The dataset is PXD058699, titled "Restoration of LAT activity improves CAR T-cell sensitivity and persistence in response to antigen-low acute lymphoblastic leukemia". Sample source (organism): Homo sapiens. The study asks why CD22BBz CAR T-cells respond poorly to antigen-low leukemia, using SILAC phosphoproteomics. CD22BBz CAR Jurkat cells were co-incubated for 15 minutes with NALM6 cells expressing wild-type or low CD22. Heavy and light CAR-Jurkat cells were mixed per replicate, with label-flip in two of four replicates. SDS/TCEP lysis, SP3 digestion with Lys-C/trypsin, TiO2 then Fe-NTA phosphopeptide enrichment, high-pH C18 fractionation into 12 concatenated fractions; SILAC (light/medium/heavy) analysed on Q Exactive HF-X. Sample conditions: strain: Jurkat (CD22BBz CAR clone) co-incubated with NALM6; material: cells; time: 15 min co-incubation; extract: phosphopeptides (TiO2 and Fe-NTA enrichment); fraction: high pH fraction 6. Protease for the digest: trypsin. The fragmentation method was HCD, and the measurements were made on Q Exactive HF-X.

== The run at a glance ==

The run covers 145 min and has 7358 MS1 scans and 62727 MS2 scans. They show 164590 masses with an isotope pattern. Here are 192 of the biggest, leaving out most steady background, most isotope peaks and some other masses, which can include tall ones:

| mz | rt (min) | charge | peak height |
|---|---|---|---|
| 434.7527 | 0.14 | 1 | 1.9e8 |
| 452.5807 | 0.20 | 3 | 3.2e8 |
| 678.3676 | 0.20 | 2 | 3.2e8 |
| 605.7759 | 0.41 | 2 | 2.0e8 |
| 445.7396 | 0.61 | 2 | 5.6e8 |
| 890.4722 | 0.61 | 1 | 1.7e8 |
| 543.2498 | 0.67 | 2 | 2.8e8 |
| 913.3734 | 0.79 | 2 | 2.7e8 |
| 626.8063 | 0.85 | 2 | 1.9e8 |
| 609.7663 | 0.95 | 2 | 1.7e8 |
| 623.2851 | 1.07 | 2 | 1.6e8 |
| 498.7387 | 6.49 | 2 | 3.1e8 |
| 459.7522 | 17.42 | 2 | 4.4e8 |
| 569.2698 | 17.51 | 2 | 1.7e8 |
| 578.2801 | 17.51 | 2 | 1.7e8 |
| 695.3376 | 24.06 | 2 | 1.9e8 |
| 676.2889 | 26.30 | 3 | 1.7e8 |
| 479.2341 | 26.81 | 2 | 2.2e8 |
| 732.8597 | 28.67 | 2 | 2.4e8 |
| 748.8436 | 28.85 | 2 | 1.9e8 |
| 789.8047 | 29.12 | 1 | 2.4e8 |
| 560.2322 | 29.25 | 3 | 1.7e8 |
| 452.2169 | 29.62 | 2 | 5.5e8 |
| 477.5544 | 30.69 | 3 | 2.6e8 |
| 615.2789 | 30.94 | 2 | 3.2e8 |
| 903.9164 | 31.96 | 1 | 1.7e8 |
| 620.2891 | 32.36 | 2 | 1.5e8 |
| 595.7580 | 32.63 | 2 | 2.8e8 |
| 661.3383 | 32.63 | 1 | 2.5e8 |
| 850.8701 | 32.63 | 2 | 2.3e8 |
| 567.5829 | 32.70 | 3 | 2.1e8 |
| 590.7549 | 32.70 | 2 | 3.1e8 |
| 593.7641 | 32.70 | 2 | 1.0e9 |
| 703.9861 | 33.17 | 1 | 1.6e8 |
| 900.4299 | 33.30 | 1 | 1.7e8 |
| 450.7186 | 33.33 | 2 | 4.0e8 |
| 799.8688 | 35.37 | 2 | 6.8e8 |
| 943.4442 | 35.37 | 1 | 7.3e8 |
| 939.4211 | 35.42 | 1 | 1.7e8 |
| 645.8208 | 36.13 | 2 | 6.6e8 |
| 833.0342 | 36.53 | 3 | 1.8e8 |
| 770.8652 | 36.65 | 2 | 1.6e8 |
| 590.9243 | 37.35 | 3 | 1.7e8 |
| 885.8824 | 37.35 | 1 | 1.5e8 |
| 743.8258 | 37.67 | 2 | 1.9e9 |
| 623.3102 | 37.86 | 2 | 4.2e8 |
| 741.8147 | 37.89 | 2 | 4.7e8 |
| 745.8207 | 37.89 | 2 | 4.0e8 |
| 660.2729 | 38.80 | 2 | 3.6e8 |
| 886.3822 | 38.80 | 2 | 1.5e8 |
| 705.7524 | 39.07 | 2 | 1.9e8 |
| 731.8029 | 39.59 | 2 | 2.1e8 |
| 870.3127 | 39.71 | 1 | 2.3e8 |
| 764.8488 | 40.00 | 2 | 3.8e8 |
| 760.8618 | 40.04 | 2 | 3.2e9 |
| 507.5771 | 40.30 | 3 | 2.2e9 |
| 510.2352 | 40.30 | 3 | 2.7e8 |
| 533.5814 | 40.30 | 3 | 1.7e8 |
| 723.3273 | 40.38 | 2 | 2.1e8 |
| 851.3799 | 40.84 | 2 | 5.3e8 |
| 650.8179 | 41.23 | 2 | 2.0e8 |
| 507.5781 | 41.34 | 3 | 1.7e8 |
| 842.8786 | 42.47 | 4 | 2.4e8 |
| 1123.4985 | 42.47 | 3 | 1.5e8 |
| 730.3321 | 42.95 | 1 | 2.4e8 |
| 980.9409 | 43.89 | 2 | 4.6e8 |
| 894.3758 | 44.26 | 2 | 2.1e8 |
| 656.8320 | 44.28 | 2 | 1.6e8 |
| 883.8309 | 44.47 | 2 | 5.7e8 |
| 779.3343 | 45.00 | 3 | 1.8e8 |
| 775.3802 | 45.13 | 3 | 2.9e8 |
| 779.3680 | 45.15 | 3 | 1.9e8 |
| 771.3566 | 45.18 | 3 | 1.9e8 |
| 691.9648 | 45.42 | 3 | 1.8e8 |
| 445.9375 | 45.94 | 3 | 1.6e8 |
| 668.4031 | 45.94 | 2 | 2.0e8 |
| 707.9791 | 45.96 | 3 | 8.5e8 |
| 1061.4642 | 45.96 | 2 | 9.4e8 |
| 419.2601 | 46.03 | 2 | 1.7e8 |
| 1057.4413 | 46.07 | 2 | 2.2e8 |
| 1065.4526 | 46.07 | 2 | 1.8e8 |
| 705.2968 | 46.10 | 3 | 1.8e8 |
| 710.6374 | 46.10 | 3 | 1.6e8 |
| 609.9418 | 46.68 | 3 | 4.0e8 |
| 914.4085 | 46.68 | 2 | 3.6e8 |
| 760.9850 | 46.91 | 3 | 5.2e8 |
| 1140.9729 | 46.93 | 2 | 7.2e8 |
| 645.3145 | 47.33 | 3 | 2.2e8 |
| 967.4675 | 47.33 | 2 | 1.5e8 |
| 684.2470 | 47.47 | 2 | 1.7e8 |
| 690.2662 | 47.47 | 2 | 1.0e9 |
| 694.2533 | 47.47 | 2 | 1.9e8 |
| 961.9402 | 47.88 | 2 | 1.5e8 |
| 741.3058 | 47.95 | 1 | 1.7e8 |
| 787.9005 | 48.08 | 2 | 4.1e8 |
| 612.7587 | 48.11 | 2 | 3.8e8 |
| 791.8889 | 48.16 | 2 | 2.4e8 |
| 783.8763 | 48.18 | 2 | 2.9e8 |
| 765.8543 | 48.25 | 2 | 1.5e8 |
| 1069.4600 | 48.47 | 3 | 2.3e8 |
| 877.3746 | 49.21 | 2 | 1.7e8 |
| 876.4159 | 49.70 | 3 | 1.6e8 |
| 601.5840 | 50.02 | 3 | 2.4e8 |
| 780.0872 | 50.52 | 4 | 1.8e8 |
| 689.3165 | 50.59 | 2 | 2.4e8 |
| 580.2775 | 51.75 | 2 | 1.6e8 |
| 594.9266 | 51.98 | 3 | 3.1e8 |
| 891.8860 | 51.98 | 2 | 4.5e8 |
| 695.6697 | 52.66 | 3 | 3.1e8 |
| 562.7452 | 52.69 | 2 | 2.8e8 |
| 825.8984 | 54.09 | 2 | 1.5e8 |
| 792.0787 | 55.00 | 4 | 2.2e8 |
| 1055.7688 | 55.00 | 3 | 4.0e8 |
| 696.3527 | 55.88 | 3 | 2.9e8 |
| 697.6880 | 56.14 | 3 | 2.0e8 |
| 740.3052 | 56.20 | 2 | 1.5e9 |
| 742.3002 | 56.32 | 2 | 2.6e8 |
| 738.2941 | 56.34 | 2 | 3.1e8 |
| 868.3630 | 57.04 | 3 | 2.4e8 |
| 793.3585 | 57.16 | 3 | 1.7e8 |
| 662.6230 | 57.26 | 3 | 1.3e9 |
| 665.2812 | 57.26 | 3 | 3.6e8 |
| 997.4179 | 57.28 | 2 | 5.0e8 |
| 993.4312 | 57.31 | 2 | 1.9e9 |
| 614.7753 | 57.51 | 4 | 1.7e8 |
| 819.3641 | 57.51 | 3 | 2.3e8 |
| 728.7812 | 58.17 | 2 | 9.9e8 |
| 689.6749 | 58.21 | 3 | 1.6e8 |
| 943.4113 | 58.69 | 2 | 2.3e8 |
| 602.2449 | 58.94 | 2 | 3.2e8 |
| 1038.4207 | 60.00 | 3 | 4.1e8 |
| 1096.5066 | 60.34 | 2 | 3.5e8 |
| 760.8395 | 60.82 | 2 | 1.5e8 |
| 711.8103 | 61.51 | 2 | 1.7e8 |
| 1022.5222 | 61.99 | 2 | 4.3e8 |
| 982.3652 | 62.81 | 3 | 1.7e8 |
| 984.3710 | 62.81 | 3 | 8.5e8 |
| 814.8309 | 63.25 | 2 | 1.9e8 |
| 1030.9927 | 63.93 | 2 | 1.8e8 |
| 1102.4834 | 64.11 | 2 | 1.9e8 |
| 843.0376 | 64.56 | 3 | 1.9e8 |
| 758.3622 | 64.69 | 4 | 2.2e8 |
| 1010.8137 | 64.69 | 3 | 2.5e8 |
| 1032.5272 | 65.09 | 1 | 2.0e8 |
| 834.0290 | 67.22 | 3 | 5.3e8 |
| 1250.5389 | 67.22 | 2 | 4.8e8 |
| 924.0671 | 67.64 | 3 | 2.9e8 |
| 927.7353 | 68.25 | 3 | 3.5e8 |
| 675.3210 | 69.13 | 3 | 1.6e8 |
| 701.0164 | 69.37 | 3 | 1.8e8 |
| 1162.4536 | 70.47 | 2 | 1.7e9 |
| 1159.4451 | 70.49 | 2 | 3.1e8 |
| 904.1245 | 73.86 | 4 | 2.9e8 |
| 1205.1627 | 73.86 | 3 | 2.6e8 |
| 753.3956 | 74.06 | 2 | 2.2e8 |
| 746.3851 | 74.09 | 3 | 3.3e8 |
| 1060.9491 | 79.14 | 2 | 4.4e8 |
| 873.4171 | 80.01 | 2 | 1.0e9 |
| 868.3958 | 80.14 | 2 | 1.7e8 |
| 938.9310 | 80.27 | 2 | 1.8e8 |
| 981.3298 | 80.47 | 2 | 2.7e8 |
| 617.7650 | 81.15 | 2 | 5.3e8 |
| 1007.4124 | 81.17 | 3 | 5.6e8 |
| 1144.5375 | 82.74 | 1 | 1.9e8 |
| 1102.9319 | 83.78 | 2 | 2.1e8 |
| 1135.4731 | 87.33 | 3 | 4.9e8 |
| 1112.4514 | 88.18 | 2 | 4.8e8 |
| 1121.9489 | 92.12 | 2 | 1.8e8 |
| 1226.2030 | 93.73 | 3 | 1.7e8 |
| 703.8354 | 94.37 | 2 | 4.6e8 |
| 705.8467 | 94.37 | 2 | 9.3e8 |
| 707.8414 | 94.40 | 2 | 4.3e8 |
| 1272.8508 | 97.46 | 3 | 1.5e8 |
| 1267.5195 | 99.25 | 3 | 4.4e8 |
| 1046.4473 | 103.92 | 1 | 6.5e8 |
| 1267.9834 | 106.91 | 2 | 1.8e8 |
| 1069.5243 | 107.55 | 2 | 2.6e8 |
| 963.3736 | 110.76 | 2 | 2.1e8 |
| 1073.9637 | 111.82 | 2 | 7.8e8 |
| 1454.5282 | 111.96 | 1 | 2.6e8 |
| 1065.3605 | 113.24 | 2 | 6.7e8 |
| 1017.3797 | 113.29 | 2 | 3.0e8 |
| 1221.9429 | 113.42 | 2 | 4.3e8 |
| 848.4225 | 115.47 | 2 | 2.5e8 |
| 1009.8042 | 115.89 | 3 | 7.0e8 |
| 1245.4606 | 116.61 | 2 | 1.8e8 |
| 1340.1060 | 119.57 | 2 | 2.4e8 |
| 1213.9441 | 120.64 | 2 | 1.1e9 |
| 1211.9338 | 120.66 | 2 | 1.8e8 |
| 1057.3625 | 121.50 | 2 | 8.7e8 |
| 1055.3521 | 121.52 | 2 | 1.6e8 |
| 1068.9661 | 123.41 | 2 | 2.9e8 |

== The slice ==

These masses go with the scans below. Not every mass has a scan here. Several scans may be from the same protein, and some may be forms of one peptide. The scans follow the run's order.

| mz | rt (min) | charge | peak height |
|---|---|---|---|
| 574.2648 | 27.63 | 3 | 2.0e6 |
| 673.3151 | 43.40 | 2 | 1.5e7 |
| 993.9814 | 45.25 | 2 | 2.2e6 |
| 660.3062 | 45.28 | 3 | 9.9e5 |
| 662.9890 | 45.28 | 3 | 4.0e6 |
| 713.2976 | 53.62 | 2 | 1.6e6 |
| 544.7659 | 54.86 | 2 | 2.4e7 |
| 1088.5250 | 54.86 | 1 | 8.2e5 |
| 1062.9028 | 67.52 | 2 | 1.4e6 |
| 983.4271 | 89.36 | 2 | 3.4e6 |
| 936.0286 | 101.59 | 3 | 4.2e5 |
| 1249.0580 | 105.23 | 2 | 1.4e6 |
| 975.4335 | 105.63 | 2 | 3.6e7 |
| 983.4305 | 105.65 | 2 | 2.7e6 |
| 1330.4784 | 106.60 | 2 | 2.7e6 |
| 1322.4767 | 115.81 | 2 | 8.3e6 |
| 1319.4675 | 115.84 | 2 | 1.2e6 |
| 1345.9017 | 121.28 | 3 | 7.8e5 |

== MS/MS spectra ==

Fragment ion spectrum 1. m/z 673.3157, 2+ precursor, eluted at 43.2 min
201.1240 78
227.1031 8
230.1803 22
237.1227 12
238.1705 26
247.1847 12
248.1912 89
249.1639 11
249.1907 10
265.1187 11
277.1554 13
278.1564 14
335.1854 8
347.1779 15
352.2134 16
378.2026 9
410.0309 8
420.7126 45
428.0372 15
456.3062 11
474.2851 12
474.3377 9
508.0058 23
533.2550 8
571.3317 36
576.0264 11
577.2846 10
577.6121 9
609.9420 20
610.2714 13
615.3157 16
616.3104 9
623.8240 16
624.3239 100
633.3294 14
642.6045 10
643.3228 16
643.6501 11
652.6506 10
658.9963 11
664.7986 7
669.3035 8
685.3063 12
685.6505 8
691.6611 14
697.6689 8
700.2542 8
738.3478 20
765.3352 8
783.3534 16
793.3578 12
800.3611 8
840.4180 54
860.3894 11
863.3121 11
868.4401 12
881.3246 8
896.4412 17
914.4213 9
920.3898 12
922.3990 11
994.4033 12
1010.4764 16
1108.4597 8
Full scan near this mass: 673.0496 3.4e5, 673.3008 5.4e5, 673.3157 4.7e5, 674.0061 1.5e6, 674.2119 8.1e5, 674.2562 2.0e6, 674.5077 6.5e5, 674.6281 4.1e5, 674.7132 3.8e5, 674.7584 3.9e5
Annotation: 238.1705 y2+ +SK(+4.03) | 352.2134 y3+ +N | 278.1564 b2+ +R(+6.02)D | 881.3246 b6+ | 994.4033 b7+ +I | 1108.4597 b8+ +N | 335.1854 y3-NH3+ | 347.1779 b3-H3PO4+ | 533.2550 b4-H3PO4+ | 700.2542 b5-H2O+ | 783.3534 b6-H3PO4+ | 863.3121 b6-H2O+ | 896.4412 b7-H3PO4+ | 1010.4764 b8-H3PO4+ | 624.3239 p-H3PO4++ | 664.7986 p-NH3++
Assignment: R(+6.02)DS(+79.97)WSYINSK(+4.03)
Confidence in the match: 98%
From: Integrin alpha-4 (ITGA4, P13612)

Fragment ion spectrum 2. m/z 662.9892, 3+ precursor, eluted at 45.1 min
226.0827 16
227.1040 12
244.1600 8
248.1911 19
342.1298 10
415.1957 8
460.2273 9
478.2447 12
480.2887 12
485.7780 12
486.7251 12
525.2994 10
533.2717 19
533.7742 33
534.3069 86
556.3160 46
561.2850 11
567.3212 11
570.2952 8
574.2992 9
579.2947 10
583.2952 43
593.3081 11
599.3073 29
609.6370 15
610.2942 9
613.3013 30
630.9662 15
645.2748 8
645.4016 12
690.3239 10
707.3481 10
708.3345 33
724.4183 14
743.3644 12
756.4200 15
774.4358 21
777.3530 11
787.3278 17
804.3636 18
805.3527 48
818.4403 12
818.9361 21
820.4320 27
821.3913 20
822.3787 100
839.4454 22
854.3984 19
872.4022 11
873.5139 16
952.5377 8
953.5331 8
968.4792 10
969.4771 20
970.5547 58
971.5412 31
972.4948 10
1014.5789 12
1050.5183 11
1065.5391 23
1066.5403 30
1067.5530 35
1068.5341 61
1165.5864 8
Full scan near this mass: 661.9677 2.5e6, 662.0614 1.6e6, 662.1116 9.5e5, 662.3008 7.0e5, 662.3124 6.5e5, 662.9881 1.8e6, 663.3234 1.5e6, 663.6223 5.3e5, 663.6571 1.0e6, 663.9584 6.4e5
Annotation: 248.1911 y2+ +PK(+4.03) | 415.1957 y3+ +S(+79.97) | 743.3644 y6+ +NTL | 872.4022 y7+ +E | 1068.5341 y9+ +PV | 1165.5864 y10+ +P | 583.2952 y10++ | 478.2447 b4+ | 579.2947 b5+ +T | 708.3345 b6+ +E | 822.3787 b7+ +N | 460.2273 b8++ +P | 774.4358 y7-H3PO4+ | 854.3984 y7-H2O+ | 970.5547 y9-H3PO4+ | 1050.5183 y9-H2O+ | 485.7780 y9-H3PO4++ | 534.3069 y10-H3PO4++ | 561.2850 b5-H2O+ | 690.3239 b6-H2O+ | 804.3636 b7-H2O+ | 805.3527 b7-NH3+ | 821.3913 b15-H3PO4++
Assignment: K(+4.03)DTETENPPVENTLS(+79.97)PK(+4.03)
Confidence in the match: 95%
Other candidates: K(+4.03)DTETENPPVENT(+79.97)LSPK(+4.03) 5%
From: Trimethylguanosine synthase (TGS1, Q96RS0)

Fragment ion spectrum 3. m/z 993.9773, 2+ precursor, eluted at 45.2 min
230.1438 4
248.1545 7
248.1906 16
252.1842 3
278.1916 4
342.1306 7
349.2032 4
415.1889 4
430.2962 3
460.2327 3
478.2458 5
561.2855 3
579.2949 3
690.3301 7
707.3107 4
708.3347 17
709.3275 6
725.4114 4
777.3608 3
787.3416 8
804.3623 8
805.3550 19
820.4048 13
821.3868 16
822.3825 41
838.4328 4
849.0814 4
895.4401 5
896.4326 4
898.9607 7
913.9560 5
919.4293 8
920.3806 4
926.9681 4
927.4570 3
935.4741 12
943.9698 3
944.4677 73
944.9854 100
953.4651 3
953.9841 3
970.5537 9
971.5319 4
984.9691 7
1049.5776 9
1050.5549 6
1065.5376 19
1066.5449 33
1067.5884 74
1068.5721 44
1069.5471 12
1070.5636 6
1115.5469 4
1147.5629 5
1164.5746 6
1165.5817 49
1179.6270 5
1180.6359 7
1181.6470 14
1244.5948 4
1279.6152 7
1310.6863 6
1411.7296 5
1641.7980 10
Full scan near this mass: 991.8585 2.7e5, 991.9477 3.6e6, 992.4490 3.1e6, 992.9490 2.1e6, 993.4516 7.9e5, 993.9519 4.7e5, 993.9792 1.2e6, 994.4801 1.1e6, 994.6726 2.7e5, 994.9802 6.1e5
The same neutral mass as scan 2, in a different charge state and at about the same time. Shared peaks include scan 2's b4+, b5+, b6+, b7+, y2+, y3+ and y10+.
Annotation: 248.1906 y2+ +PK(+4.03) | 415.1889 y3+ +S(+79.97) | 1165.5817 y10+ | 1279.6152 y11+ +N | 248.1545 b2+ +K(+4.03)D | 349.2032 b3+ +T | 478.2458 b4+ +E | 579.2949 b5+ +T | 708.3347 b6+ +E | 822.3825 b7+ +N | 919.4293 b8+ +P | 1115.5469 b10+ +PV | 1244.5948 b11+ +E | 430.2962 y4-H3PO4+ | 953.4651 y8-H2O+ | 970.5537 y9-H3PO4+ | 1147.5629 y10-H2O+ | 1181.6470 y11-H3PO4+ | 1310.6863 y12-H3PO4+ | 1411.7296 y13-H3PO4+ | 230.1438 b2-H2O+ | 460.2327 b4-H2O+ | 561.2855 b5-H2O+ | 690.3301 b6-H2O+ | 804.3623 b7-H2O+ | 805.3550 b7-NH3+ | 1641.7980 b15-H3PO4+ | 944.9854 p-H3PO4++ | 984.9691 p-H2O++
Assignment: K(+4.03)DTETENPPVENTLS(+79.97)PK(+4.03)
Confidence in the match: 99%
From: Trimethylguanosine synthase (TGS1, Q96RS0)

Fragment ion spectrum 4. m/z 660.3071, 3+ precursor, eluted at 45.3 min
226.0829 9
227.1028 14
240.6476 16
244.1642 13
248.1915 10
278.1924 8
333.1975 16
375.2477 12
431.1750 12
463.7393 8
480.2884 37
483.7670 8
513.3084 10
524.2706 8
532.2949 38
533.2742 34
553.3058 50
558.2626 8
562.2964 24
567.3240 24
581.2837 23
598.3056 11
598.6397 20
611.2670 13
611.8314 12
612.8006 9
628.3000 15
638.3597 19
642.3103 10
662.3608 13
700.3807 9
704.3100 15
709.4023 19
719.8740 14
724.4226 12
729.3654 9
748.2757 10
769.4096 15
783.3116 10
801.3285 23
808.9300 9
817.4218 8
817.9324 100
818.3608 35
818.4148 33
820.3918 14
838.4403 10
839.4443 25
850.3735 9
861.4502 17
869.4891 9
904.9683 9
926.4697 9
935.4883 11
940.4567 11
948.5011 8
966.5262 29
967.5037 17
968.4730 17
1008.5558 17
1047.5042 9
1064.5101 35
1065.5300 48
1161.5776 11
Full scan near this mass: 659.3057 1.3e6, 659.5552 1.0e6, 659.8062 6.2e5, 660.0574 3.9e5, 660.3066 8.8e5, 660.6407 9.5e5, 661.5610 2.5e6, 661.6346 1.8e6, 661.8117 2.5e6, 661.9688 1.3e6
Annotation: 244.1642 y2+ +PK | 1064.5101 y9+ | 1161.5776 y10+ +P | 581.2837 y10++ | 704.3100 b6+ | 818.3608 b7+ +N | 850.3735 y7-H2O+ | 869.4891 y8-H3PO4+ | 966.5262 y9-H3PO4+ | 483.7670 y9-H3PO4++ | 532.2949 y10-H3PO4++ | 227.1028 b2-NH3+ | 801.3285 b7-NH3+
Assignment: KDTETENPPVENTLS(+79.97)PK
Confidence in the match: 75%
Other candidates: KDTETENPPVENT(+79.97)LSPK 15%
From: Trimethylguanosine synthase (TGS1, Q96RS0)

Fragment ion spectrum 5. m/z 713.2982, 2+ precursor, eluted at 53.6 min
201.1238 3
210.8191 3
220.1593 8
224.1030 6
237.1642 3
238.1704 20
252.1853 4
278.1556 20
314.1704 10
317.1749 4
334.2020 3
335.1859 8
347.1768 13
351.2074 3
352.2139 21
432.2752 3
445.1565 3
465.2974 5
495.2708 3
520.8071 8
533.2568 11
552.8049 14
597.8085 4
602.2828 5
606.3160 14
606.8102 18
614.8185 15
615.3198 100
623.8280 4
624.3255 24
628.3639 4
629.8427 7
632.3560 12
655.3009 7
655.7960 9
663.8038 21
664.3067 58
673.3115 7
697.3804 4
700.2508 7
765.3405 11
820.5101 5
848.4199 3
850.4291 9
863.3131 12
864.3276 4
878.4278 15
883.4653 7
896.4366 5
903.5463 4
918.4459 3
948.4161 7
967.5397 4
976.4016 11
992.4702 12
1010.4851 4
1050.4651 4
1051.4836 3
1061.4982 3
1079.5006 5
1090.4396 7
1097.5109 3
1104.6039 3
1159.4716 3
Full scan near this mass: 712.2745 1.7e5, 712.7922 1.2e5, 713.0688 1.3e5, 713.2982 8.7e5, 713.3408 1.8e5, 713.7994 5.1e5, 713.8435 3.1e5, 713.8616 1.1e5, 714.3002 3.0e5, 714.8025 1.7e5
Against scan 1, this peptide measures about 79.96 Da heavier. Shared peaks include that scan's b2+, y2+ and y3+.
Annotation: 238.1704 y2+ +SK(+4.03) | 352.2139 y3+ +N | 465.2974 y4+ +I | 628.3639 y5+ +Y | 278.1556 b2+ +R(+6.02)D | 445.1565 b3+ +S(+79.97) | 220.1593 y2-H2O+ | 334.2020 y3-H2O+ | 335.1859 y3-NH3+ | 697.3804 y6-H3PO4+ | 883.4653 y7-H3PO4+ | 1050.4651 y8-H3PO4+ | 347.1768 b3-H3PO4+ | 533.2568 b4-H3PO4+ | 700.2508 b5-H3PO4+ | 863.3131 b6-H3PO4+ | 976.4016 b7-H3PO4+ | 1090.4396 b8-H3PO4+ | 664.3067 p-H3PO4++
Assignment: R(+6.02)DS(+79.97)WS(+79.97)YINSK(+4.03)
Confidence in the match: 99%
From: Integrin alpha-4 (ITGA4, P13612)

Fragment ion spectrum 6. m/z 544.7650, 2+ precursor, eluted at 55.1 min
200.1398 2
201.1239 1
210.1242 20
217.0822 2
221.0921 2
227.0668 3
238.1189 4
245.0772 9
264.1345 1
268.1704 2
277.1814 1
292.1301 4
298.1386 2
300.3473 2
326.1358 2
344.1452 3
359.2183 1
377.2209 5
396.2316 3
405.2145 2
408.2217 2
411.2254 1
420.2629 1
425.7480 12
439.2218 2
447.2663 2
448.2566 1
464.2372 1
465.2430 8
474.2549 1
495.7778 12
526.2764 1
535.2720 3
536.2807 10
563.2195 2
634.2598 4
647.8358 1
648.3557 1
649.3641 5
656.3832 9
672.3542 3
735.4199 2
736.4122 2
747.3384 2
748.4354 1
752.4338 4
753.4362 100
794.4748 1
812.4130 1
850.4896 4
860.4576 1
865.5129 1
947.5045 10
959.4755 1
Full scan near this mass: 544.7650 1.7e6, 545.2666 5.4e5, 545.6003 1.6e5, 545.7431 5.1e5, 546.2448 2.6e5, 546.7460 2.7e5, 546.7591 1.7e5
Annotation: 268.1704 y2+ +SR(+6.02) | 396.2316 y3+ +Q | 656.3832 y5+ +LF | 753.4362 y6+ +P | 377.2209 y6++ | 850.4896 y7+ +P | 425.7480 y7++ | 526.2764 y4-NH3+ | 735.4199 y6-H2O+ | 736.4122 y6-NH3+ | 238.1189 b3-H3PO4+ | 448.2566 b5-H3PO4+ | 495.7778 p-H3PO4++
Assignment: AS(+79.97)PPLFQSR(+6.02)
Confidence in the match: 99%
From: Period circadian protein homolog 2 (PER2, O15055)

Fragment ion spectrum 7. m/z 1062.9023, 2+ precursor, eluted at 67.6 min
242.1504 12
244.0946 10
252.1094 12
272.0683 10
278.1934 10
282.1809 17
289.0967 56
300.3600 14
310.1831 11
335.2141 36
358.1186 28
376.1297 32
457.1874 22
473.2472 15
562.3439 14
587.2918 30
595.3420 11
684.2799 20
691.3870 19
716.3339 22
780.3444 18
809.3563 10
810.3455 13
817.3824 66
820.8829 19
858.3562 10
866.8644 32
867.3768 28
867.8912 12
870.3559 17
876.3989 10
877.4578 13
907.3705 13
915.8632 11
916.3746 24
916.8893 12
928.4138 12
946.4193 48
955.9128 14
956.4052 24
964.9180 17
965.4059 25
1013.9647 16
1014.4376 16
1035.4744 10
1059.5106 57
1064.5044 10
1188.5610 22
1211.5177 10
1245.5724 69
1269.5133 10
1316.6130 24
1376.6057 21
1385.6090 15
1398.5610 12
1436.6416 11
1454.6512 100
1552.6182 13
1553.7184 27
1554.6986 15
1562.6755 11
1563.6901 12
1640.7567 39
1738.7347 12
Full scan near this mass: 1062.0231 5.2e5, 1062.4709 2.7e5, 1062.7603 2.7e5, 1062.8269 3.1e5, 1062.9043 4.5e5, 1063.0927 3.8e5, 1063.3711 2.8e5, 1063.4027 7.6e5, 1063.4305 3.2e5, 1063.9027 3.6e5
Annotation: 310.1831 y2+ +ER(+6.02) | 473.2472 y3+ +Y | 587.2918 y4+ +N | 716.3339 y5+ +E | 817.3824 y6+ +T | 946.4193 y7+ +E | 1059.5106 y8+ +L | 1188.5610 y9+ +E | 1245.5724 y10+ +G | 1316.6130 y11+ +A | 289.0967 b2+ +C(+57.02)Q | 376.1297 b3+ +S | 928.4138 y7-H2O+ | 1738.7347 y15-H3PO4+ | 272.0683 b2-NH3+ | 358.1186 b3-H2O+ | 457.1874 b4-H2O+ | 244.0946 internal EN
Assignment: C(+57.02)QSVS(+79.97)S(+79.97)AGELETENYER(+6.02)
Confidence in the match: 95%
From: Trimethylguanosine synthase (TGS1, Q96RS0)

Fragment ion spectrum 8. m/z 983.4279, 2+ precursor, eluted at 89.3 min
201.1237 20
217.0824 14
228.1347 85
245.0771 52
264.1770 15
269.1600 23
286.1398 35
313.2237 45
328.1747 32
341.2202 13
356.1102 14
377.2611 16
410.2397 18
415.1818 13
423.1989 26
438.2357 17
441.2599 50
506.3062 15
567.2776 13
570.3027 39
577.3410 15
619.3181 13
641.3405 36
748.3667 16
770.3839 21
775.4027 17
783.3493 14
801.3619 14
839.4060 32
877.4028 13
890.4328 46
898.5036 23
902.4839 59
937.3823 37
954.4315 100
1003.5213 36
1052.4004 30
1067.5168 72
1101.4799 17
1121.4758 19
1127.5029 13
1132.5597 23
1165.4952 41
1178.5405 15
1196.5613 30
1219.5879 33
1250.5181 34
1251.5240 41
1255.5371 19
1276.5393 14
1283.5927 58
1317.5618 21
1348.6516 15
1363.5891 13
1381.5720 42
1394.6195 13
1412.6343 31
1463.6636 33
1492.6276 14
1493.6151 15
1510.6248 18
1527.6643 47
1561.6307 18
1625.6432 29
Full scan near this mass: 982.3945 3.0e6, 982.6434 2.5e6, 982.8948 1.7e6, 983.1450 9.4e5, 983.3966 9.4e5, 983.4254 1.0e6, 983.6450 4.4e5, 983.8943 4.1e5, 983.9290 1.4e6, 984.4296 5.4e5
Annotation: 328.1747 y2+ +M(+15.99)R(+6.02) | 441.2599 y3+ +L | 570.3027 y4+ +E | 641.3405 y5+ +A | 770.3839 y6+ +E | 937.3823 y7+ +S(+79.97) | 1052.4004 y8+ +D | 1165.4952 y9+ +L | 1381.5720 y11+ +SE | 1510.6248 y12+ +E | 1625.6432 y13+ +D | 228.1347 b3+ +GIG | 341.2202 b4+ +L | 801.3619 b8+ | 264.1770 y2-CH4SO+ | 377.2611 y3-CH4SO+ | 506.3062 y4-CH4SO+ | 577.3410 y5-CH4SO+ | 839.4060 y7-H3PO4+ | 954.4315 y8-H3PO4+ | 1067.5168 y9-H3PO4+ | 1196.5613 y10-H3PO4+ | 1276.5393 y10-H2O+ | 1283.5927 y11-H3PO4+ | 1412.6343 y12-H3PO4+ | 1527.6643 y13-H3PO4+ | 438.2357 b5-H2O+ | 567.2776 b6-H2O+ | 783.3493 b8-H2O+ | 313.2237 a4+ | 217.0824 internal ES | 245.0771 internal DE | 286.1398 internal GLD | 415.1818 internal GLDE
Assignment: GIGLDESELDS(+79.97)EAELM(+15.99)R(+6.02)
Confidence in the match: 99%
From: Trimethylguanosine synthase (TGS1, Q96RS0)

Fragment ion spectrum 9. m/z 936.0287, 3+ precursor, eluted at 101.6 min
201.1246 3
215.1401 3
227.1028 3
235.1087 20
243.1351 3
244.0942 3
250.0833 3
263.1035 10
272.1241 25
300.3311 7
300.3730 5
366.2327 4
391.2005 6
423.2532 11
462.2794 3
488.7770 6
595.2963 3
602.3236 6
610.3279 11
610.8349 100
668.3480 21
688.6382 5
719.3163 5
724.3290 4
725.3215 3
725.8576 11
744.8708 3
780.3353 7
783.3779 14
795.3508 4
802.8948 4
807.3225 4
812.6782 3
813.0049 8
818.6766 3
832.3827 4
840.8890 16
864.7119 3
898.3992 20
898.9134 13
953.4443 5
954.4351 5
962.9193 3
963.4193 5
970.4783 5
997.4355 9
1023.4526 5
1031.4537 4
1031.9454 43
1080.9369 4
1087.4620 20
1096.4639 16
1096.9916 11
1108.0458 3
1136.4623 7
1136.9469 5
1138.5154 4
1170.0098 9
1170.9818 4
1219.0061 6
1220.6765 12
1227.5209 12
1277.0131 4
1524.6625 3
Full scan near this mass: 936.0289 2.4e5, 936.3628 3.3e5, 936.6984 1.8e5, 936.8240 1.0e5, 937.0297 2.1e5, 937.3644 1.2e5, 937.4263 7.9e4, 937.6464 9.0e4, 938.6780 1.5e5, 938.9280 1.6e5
Annotation: 366.2327 y6++ | 423.2532 y7++ +N | 488.7770 y8++ +M | 1220.6765 y10+ +PF | 610.8349 y10++ | 668.3480 y11++ +D | 725.8576 y12++ +D | 783.3779 y13++ +D | 840.8890 y14++ +D | 898.3992 y15++ +D | 962.9193 y16++ +E | 272.1241 b3+ +GVD | 602.3236 y10-NH3++ | 832.3827 y14-NH3++ | 997.4355 y17-H3PO4++ | 1080.9369 y18-H3PO4++ | 1219.0061 y20-H3PO4++ | 201.1246 internal SL | 235.1087 internal DF-CO | 263.1035 internal DF | 963.4193 y16++ isotope
Assignment: GVDFES(+79.97)S(+79.97)EDDDDDPFMNTSSLR(+6.02)R(+6.02)
Confidence in the match: 99%
From: Double-strand break repair protein MRE11 (MRE11, P49959)

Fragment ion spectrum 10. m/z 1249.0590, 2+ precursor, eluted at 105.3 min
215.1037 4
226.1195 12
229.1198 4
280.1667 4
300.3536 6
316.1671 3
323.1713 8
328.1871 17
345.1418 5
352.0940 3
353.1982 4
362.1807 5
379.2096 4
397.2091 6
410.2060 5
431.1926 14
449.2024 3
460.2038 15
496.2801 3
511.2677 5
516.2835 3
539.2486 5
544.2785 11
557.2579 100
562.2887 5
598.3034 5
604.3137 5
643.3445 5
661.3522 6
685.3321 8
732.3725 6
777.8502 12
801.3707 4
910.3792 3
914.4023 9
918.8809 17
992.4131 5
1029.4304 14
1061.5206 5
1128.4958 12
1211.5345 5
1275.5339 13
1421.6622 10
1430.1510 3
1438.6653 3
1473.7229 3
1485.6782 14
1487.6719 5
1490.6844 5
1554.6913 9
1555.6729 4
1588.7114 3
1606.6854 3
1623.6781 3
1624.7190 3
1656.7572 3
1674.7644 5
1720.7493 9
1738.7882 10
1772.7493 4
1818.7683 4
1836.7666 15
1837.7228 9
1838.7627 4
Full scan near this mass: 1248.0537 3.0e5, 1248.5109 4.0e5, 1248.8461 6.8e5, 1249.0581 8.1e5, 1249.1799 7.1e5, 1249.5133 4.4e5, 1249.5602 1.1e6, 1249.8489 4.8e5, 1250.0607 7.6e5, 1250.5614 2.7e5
Annotation: 353.1982 y3+ +SDK(+4.03) | 511.2677 y5+ +GT | 598.3034 y6+ +S | 685.3321 y7+ +S | 914.4023 y9+ +ND | 1029.4304 y10+ +D | 1128.4958 y11+ +V | 1275.5339 y12+ +M(+15.99) | 1485.6782 y14+ +PI | 1836.7666 y17+ +PSS(+79.97) | 918.8809 y17++ | 992.4131 y18++ +F | 215.1037 b2+ +VD | 328.1871 b3+ +L | 661.3522 b6+ +VSF | 1211.5345 y12-CH4SO+ | 1554.6913 y15-H3PO4+ | 777.8502 y15-H3PO4++ | 1738.7882 y17-H3PO4+ | 1772.7493 y17-CH4SO+ | 496.2801 b5-H2O+ | 643.3445 b6-H2O+ | 352.0940 internal PSS(+79.97)
Assignment: VDLVSFPSS(+79.97)PIM(+15.99)VDNDSSGTSDK(+4.03)
Confidence in the match: 98%
From: Trimethylguanosine synthase (TGS1, Q96RS0)

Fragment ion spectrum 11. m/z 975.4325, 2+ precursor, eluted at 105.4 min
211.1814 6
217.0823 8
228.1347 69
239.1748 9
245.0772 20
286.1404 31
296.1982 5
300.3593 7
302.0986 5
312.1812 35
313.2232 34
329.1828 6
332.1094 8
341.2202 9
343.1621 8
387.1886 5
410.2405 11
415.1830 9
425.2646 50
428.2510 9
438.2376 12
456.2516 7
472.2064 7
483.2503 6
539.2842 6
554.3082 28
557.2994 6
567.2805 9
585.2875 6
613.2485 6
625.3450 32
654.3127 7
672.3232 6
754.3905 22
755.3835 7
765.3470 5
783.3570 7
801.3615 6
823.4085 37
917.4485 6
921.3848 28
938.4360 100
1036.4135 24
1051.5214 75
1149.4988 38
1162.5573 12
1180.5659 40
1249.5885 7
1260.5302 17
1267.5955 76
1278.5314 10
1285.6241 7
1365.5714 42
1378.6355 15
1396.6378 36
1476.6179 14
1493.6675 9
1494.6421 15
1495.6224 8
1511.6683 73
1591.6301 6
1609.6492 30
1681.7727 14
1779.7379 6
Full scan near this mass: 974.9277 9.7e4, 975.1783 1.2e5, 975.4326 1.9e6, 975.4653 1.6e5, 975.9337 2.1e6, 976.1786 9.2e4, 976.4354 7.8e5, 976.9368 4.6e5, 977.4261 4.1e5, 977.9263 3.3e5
Compared with scan 8, this peptide measures about 15.99 Da lighter. The peaks in common include that scan's b3+, b4+ and b8+. Shifted by that mass: that scan's y2+ to 312.1812, y3+ to 425.2646, y4+ to 554.3082, y5+ to 625.3450, y6+ to 754.3905.
Annotation: 312.1812 y2+ +MR(+6.02) | 425.2646 y3+ +L | 554.3082 y4+ +E | 625.3450 y5+ +A | 754.3905 y6+ +E | 921.3848 y7+ +S(+79.97) | 1036.4135 y8+ +D | 1149.4988 y9+ +L | 1278.5314 y10+ +E | 1365.5714 y11+ +S | 1609.6492 y13+ +DE | 1779.7379 y15+ +GL | 228.1347 b3+ +GIG | 341.2202 b4+ +L | 456.2516 b5+ +D | 585.2875 b6+ +E | 672.3232 b7+ +S | 801.3615 b8+ +E | 823.4085 y7-H3PO4+ | 938.4360 y8-H3PO4+ | 1051.5214 y9-H3PO4+ | 1180.5659 y10-H3PO4+ | 1260.5302 y10-H2O+ | 1267.5955 y11-H3PO4+ | 1396.6378 y12-H3PO4+ | 1476.6179 y12-H2O+ | 1511.6683 y13-H3PO4+ | 1591.6301 y13-H2O+ | 1681.7727 y15-H3PO4+ | 438.2376 b5-H2O+ | 567.2805 b6-H2O+ | 654.3127 b7-H2O+ | 783.3570 b8-H2O+ | 313.2232 a4+ | 428.2510 a5+ | 217.0823 internal ES | 245.0772 internal DE | 286.1404 internal GLD | 332.1094 internal DES | 415.1830 internal GLDE
Assignment: GIGLDESELDS(+79.97)EAELMR(+6.02)
Confidence in the match: 99%
From: Trimethylguanosine synthase (TGS1, Q96RS0)

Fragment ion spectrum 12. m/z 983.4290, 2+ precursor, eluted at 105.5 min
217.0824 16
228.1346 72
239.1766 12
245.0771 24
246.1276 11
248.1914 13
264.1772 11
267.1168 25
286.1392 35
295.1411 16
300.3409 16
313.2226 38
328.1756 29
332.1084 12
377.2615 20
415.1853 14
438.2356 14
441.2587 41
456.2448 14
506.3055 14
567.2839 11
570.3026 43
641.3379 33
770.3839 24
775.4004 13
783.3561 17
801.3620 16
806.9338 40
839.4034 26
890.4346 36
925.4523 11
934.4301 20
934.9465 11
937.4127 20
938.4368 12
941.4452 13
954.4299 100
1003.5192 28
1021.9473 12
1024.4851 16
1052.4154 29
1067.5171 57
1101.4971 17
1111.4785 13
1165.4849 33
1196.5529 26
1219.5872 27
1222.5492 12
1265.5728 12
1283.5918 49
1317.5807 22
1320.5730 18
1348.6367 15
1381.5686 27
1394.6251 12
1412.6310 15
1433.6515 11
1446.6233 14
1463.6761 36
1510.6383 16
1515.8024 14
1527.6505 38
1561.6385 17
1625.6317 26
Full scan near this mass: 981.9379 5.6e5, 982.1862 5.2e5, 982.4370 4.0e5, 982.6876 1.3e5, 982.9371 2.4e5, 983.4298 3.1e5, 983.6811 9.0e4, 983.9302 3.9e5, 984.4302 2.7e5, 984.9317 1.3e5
The same precursor as scan 8, but 16 min later. Recurring here: that scan's y3+, y4+, y5+, y6+, y8+, y9+, y11+ and y13+.
Annotation: 328.1756 y2+ +M(+15.99)R(+6.02) | 441.2587 y3+ +L | 570.3026 y4+ +E | 641.3379 y5+ +A | 770.3839 y6+ +E | 1052.4154 y8+ +DS(+79.97) | 1165.4849 y9+ +L | 1381.5686 y11+ +SE | 1625.6317 y13+ +DE | 228.1346 b3+ +GIG | 456.2448 b5+ +LD | 801.3620 b8+ +ESE | 264.1772 y2-CH4SO+ | 377.2615 y3-CH4SO+ | 506.3055 y4-CH4SO+ | 839.4034 y7-H3PO4+ | 954.4299 y8-H3PO4+ | 1067.5171 y9-H3PO4+ | 1101.4971 y9-CH4SO+ | 1196.5529 y10-H3PO4+ | 1283.5918 y11-H3PO4+ | 1412.6310 y12-H3PO4+ | 1527.6505 y13-H3PO4+ | 1561.6385 y13-CH4SO+ | 438.2356 b5-H2O+ | 567.2839 b6-H2O+ | 783.3561 b8-H2O+ | 934.4301 p-H3PO4++ | 217.0824 internal ES | 245.0771 internal DE | 286.1392 internal GLD | 332.1084 internal DES | 415.1853 internal GLDE
Assignment: GIGLDESELDS(+79.97)EAELM(+15.99)R(+6.02)
Confidence in the match: 99%
From: Trimethylguanosine synthase (TGS1, Q96RS0)

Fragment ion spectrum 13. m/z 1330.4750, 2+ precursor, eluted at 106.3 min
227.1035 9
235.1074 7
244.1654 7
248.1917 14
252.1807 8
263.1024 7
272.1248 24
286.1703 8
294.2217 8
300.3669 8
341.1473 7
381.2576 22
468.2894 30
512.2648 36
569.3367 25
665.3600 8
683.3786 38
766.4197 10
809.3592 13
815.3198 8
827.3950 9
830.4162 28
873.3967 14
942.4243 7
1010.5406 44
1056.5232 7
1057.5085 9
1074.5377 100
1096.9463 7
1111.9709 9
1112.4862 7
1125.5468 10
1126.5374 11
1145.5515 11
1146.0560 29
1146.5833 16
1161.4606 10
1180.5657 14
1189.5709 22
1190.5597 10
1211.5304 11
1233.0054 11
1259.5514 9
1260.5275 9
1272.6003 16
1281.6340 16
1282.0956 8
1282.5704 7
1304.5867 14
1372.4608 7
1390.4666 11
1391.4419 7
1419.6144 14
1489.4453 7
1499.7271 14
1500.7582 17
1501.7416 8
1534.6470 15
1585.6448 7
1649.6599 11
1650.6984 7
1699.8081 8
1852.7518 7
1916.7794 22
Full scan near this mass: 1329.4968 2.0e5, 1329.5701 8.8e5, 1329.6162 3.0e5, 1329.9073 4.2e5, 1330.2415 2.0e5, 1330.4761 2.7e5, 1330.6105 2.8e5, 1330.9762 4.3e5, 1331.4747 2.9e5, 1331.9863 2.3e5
Annotation: 294.2217 y2+ +LR(+6.02) | 381.2576 y3+ +S | 468.2894 y4+ +S | 569.3367 y5+ +T | 683.3786 y6+ +N | 830.4162 y7+ +M(+15.99) | 1074.5377 y9+ +PF | 1189.5709 y10+ +D | 1304.5867 y11+ +D | 1419.6144 y12+ +D | 1534.6470 y13+ +D | 1649.6599 y14+ +D | 272.1248 b3+ +GVD | 766.4197 y7-CH4SO+ | 1010.5406 y9-CH4SO+ | 1056.5232 y9-H2O+ | 1057.5085 y9-NH3+ | 235.1074 internal DF-CO | 263.1024 internal DF
Assignment: GVDFES(+79.97)S(+79.97)EDDDDDPFM(+15.99)NTSSLR(+6.02)
Confidence in the match: 99%
From: Double-strand break repair protein MRE11 (MRE11, P49959)

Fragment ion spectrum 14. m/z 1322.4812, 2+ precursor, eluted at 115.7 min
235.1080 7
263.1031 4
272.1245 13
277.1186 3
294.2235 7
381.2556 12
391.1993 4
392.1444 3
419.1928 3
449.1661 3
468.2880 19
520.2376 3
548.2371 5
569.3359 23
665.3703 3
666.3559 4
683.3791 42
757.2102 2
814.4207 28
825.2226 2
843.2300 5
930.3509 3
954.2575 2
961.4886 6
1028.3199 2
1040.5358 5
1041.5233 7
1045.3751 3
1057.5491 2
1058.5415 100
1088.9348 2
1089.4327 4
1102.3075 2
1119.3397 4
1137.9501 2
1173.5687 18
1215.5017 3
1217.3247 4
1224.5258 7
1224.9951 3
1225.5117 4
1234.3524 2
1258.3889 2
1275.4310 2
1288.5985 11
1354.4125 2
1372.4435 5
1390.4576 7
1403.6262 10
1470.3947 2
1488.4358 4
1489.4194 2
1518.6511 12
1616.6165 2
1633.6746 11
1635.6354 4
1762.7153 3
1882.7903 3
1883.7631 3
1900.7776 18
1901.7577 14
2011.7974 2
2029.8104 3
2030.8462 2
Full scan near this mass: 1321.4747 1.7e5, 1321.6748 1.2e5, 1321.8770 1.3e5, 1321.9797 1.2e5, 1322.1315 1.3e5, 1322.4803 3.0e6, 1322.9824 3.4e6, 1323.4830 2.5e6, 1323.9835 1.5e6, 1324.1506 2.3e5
Against scan 13, the neutral mass is about 15.99 Da lighter. Recurring here: that scan's b3+, y2+, y3+, y4+, y5+ and y6+. Moved by the same mass: that scan's y7+ to 814.4207, y9+ to 1058.5415, y10+ to 1173.5687, y11+ to 1288.5985, y12+ to 1403.6262.
Annotation: 294.2235 y2+ +LR(+6.02) | 381.2556 y3+ +S | 468.2880 y4+ +S | 569.3359 y5+ +T | 683.3791 y6+ +N | 814.4207 y7+ +M | 961.4886 y8+ +F | 1058.5415 y9+ +P | 1173.5687 y10+ +D | 1288.5985 y11+ +D | 1403.6262 y12+ +D | 1518.6511 y13+ +D | 1633.6746 y14+ +D | 1762.7153 y15+ +E | 272.1245 b3+ +GVD | 419.1928 b4+ +F | 548.2371 b5+ +E | 665.3703 y6-H2O+ | 666.3559 y6-NH3+ | 1040.5358 y9-H2O+ | 1041.5233 y9-NH3+ | 1028.3199 b9-H3PO4+ | 1258.3889 b11-H3PO4+ | 1488.4358 b13-H3PO4+ | 391.1993 a4+ | 520.2376 a5+ | 235.1080 internal DF-CO | 263.1031 internal DF | 277.1186 internal FE | 392.1444 internal DFE
Assignment: GVDFES(+79.97)S(+79.97)EDDDDDPFMNTSSLR(+6.02)
Confidence in the match: 99%
From: Double-strand break repair protein MRE11 (MRE11, P49959)

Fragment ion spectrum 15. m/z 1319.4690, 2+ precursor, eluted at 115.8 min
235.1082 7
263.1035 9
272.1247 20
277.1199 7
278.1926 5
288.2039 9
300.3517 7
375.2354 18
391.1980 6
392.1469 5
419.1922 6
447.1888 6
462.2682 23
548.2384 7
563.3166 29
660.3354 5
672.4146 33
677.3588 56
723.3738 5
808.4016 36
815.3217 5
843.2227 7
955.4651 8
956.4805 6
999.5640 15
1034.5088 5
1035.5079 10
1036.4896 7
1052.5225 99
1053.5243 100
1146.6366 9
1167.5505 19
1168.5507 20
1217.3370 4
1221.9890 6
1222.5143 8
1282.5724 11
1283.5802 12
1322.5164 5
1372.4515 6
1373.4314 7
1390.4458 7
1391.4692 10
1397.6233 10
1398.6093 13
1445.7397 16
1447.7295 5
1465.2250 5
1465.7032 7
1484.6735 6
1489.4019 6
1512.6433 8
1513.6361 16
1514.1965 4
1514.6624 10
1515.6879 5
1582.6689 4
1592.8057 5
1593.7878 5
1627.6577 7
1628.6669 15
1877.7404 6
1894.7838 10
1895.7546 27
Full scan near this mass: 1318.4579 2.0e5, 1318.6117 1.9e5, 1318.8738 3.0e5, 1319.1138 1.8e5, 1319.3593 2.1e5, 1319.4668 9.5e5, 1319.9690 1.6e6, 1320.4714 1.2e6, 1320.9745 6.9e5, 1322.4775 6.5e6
Against scan 14, the neutral mass is about 6.02 Da lighter. Recurring here: scan 14's b3+, b4+ and b5+. Shifted by that mass: scan 14's y2+ to 288.2039, y3+ to 375.2354, y4+ to 462.2682, y5+ to 563.3166, y6+ to 677.3588.
Annotation: 288.2039 y2+ +LR | 375.2354 y3+ +S | 462.2682 y4+ +S | 563.3166 y5+ +T | 677.3588 y6+ +N | 808.4016 y7+ +M | 955.4651 y8+ +F | 1052.5225 y9+ +P | 1167.5505 y10+ +D | 1282.5724 y11+ +D | 1512.6433 y13+ +DD | 1627.6577 y14+ +D | 272.1247 b3+ +GVD | 419.1922 b4+ +F | 548.2384 b5+ +E | 660.3354 y6-NH3+ | 1034.5088 y9-H2O+ | 391.1980 a4+ | 235.1082 internal DF-CO | 263.1035 internal DF | 277.1199 internal FE | 392.1469 internal DFE | 1053.5243 y9+ isotope | 1168.5507 y10+ isotope | 1283.5802 y11+ isotope
Assignment: GVDFES(+79.97)S(+79.97)EDDDDDPFMNTSSLR
Confidence in the match: 99%
From: Double-strand break repair protein MRE11 (MRE11, P49959)

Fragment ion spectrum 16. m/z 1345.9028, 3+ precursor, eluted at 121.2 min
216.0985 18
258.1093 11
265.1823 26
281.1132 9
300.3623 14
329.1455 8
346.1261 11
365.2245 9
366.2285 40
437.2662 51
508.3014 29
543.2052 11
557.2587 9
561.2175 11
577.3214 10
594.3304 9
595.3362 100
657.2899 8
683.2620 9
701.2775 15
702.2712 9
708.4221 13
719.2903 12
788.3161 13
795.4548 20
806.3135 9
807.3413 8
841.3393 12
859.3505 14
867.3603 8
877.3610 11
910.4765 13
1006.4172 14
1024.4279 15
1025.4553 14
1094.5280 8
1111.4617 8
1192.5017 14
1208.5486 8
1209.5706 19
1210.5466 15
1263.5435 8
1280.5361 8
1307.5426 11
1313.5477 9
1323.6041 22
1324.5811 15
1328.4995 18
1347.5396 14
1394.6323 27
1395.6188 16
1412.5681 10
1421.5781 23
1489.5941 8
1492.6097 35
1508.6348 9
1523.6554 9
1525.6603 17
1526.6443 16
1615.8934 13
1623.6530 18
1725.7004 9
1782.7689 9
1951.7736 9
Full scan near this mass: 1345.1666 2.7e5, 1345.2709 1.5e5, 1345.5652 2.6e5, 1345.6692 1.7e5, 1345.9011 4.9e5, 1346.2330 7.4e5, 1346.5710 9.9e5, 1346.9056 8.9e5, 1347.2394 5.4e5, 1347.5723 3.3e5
Annotation: 265.1823 y2+ +NK(+4.03) | 366.2285 y3+ +T | 437.2662 y4+ +A | 508.3014 y5+ +A | 595.3362 y6+ +S | 708.4221 y7+ +I | 795.4548 y8+ +S | 910.4765 y9+ +D | 1192.5017 y11+ +S(+79.97)D | 1307.5426 y12+ +D | 1421.5781 y13+ +N | 1492.6097 y14+ +A | 1623.6530 y15+ +M | 1951.7736 y18+ +AEQ | 216.0985 b2+ +SQ | 561.2175 b5+ +SEE | 719.2903 b7+ +SA | 806.3135 b8+ +S | 877.3610 b9+ +A | 1024.4279 b10+ +F | 1111.4617 b11+ +S | 1412.5681 b14+ +ADD | 577.3214 y6-H2O+ | 1094.5280 y11-H3PO4+ | 1209.5706 y12-H3PO4+ | 1323.6041 y13-H3PO4+ | 1394.6323 y14-H3PO4+ | 1525.6603 y15-H3PO4+ | 867.3603 y16-H2O++ | 1782.7689 y17-H3PO4+ | 543.2052 b5-H2O+ | 701.2775 b7-H2O+ | 702.2712 b7-NH3+ | 788.3161 b8-H2O+ | 859.3505 b9-H2O+ | 1006.4172 b10-H2O+ | 1725.7004 b17-H2O+ | 258.1093 internal EQ | 329.1455 internal AEQ | 346.1261 internal SEE
Assignment: SQSEESASAFSADDLMSIDLAEQMANDS(+79.97)DDSISAATNK(+4.03)
Confidence in the match: 99%
From: Double-strand break repair protein MRE11 (MRE11, P49959)

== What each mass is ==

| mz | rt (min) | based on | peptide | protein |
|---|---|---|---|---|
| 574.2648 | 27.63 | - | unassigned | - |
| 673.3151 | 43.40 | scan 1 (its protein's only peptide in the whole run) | R(+6.02)DS(+79.97)WSYINSK(+4.03) | ITGA4 (rests on one peptide) |
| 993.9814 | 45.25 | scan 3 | K(+4.03)DTETENPPVENTLS(+79.97)PK(+4.03) | TGS1 |
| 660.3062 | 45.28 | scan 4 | KDTETENPPVENTLS(+79.97)PK (site uncertain) | TGS1 |
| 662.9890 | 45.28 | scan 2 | K(+4.03)DTETENPPVENTLS(+79.97)PK(+4.03) (site uncertain) | TGS1 |
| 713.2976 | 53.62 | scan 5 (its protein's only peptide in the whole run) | R(+6.02)DS(+79.97)WS(+79.97)YINSK(+4.03) | ITGA4 (rests on one peptide) |
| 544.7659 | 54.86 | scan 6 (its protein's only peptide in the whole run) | AS(+79.97)PPLFQSR(+6.02) | PER2 (rests on one peptide) |
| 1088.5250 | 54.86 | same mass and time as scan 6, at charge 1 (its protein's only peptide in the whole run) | AS(+79.97)PPLFQSR(+6.02) | PER2 (rests on one peptide) |
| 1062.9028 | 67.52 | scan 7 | C(+57.02)QSVS(+79.97)S(+79.97)AGELETENYER(+6.02) | TGS1 |
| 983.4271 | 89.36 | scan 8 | GIGLDESELDS(+79.97)EAELM(+15.99)R(+6.02) | TGS1 |
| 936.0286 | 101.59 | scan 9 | GVDFES(+79.97)S(+79.97)EDDDDDPFMNTSSLR(+6.02)R(+6.02) | MRE11 |
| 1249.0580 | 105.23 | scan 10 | VDLVSFPSS(+79.97)PIM(+15.99)VDNDSSGTSDK(+4.03) | TGS1 |
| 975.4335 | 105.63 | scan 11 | GIGLDESELDS(+79.97)EAELMR(+6.02) | TGS1 |
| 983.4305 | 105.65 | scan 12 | GIGLDESELDS(+79.97)EAELM(+15.99)R(+6.02) | TGS1 |
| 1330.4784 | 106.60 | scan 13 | GVDFES(+79.97)S(+79.97)EDDDDDPFM(+15.99)NTSSLR(+6.02) | MRE11 |
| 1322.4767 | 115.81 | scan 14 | GVDFES(+79.97)S(+79.97)EDDDDDPFMNTSSLR(+6.02) | MRE11 |
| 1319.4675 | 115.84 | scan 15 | GVDFES(+79.97)S(+79.97)EDDDDDPFMNTSSLR | MRE11 |
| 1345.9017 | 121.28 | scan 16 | SQSEESASAFSADDLMSIDLAEQMANDS(+79.97)DDSISAATNK(+4.03) | MRE11 |

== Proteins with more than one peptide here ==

- Scans 2, 3, 4, 7, 8, 10, 11 and 12: 4 peptides of Trimethylguanosine synthase (TGS1, Q96RS0). These scans cover residues 79-95, 175-191, 290-312 and 573-589 of its 853 residues.
- Scans 9, 13, 14, 15 and 16: 3 peptides of Double-strand break repair protein MRE11 (MRE11, P49959). These scans cover residues 531-568 and 683-705 of its 708 residues.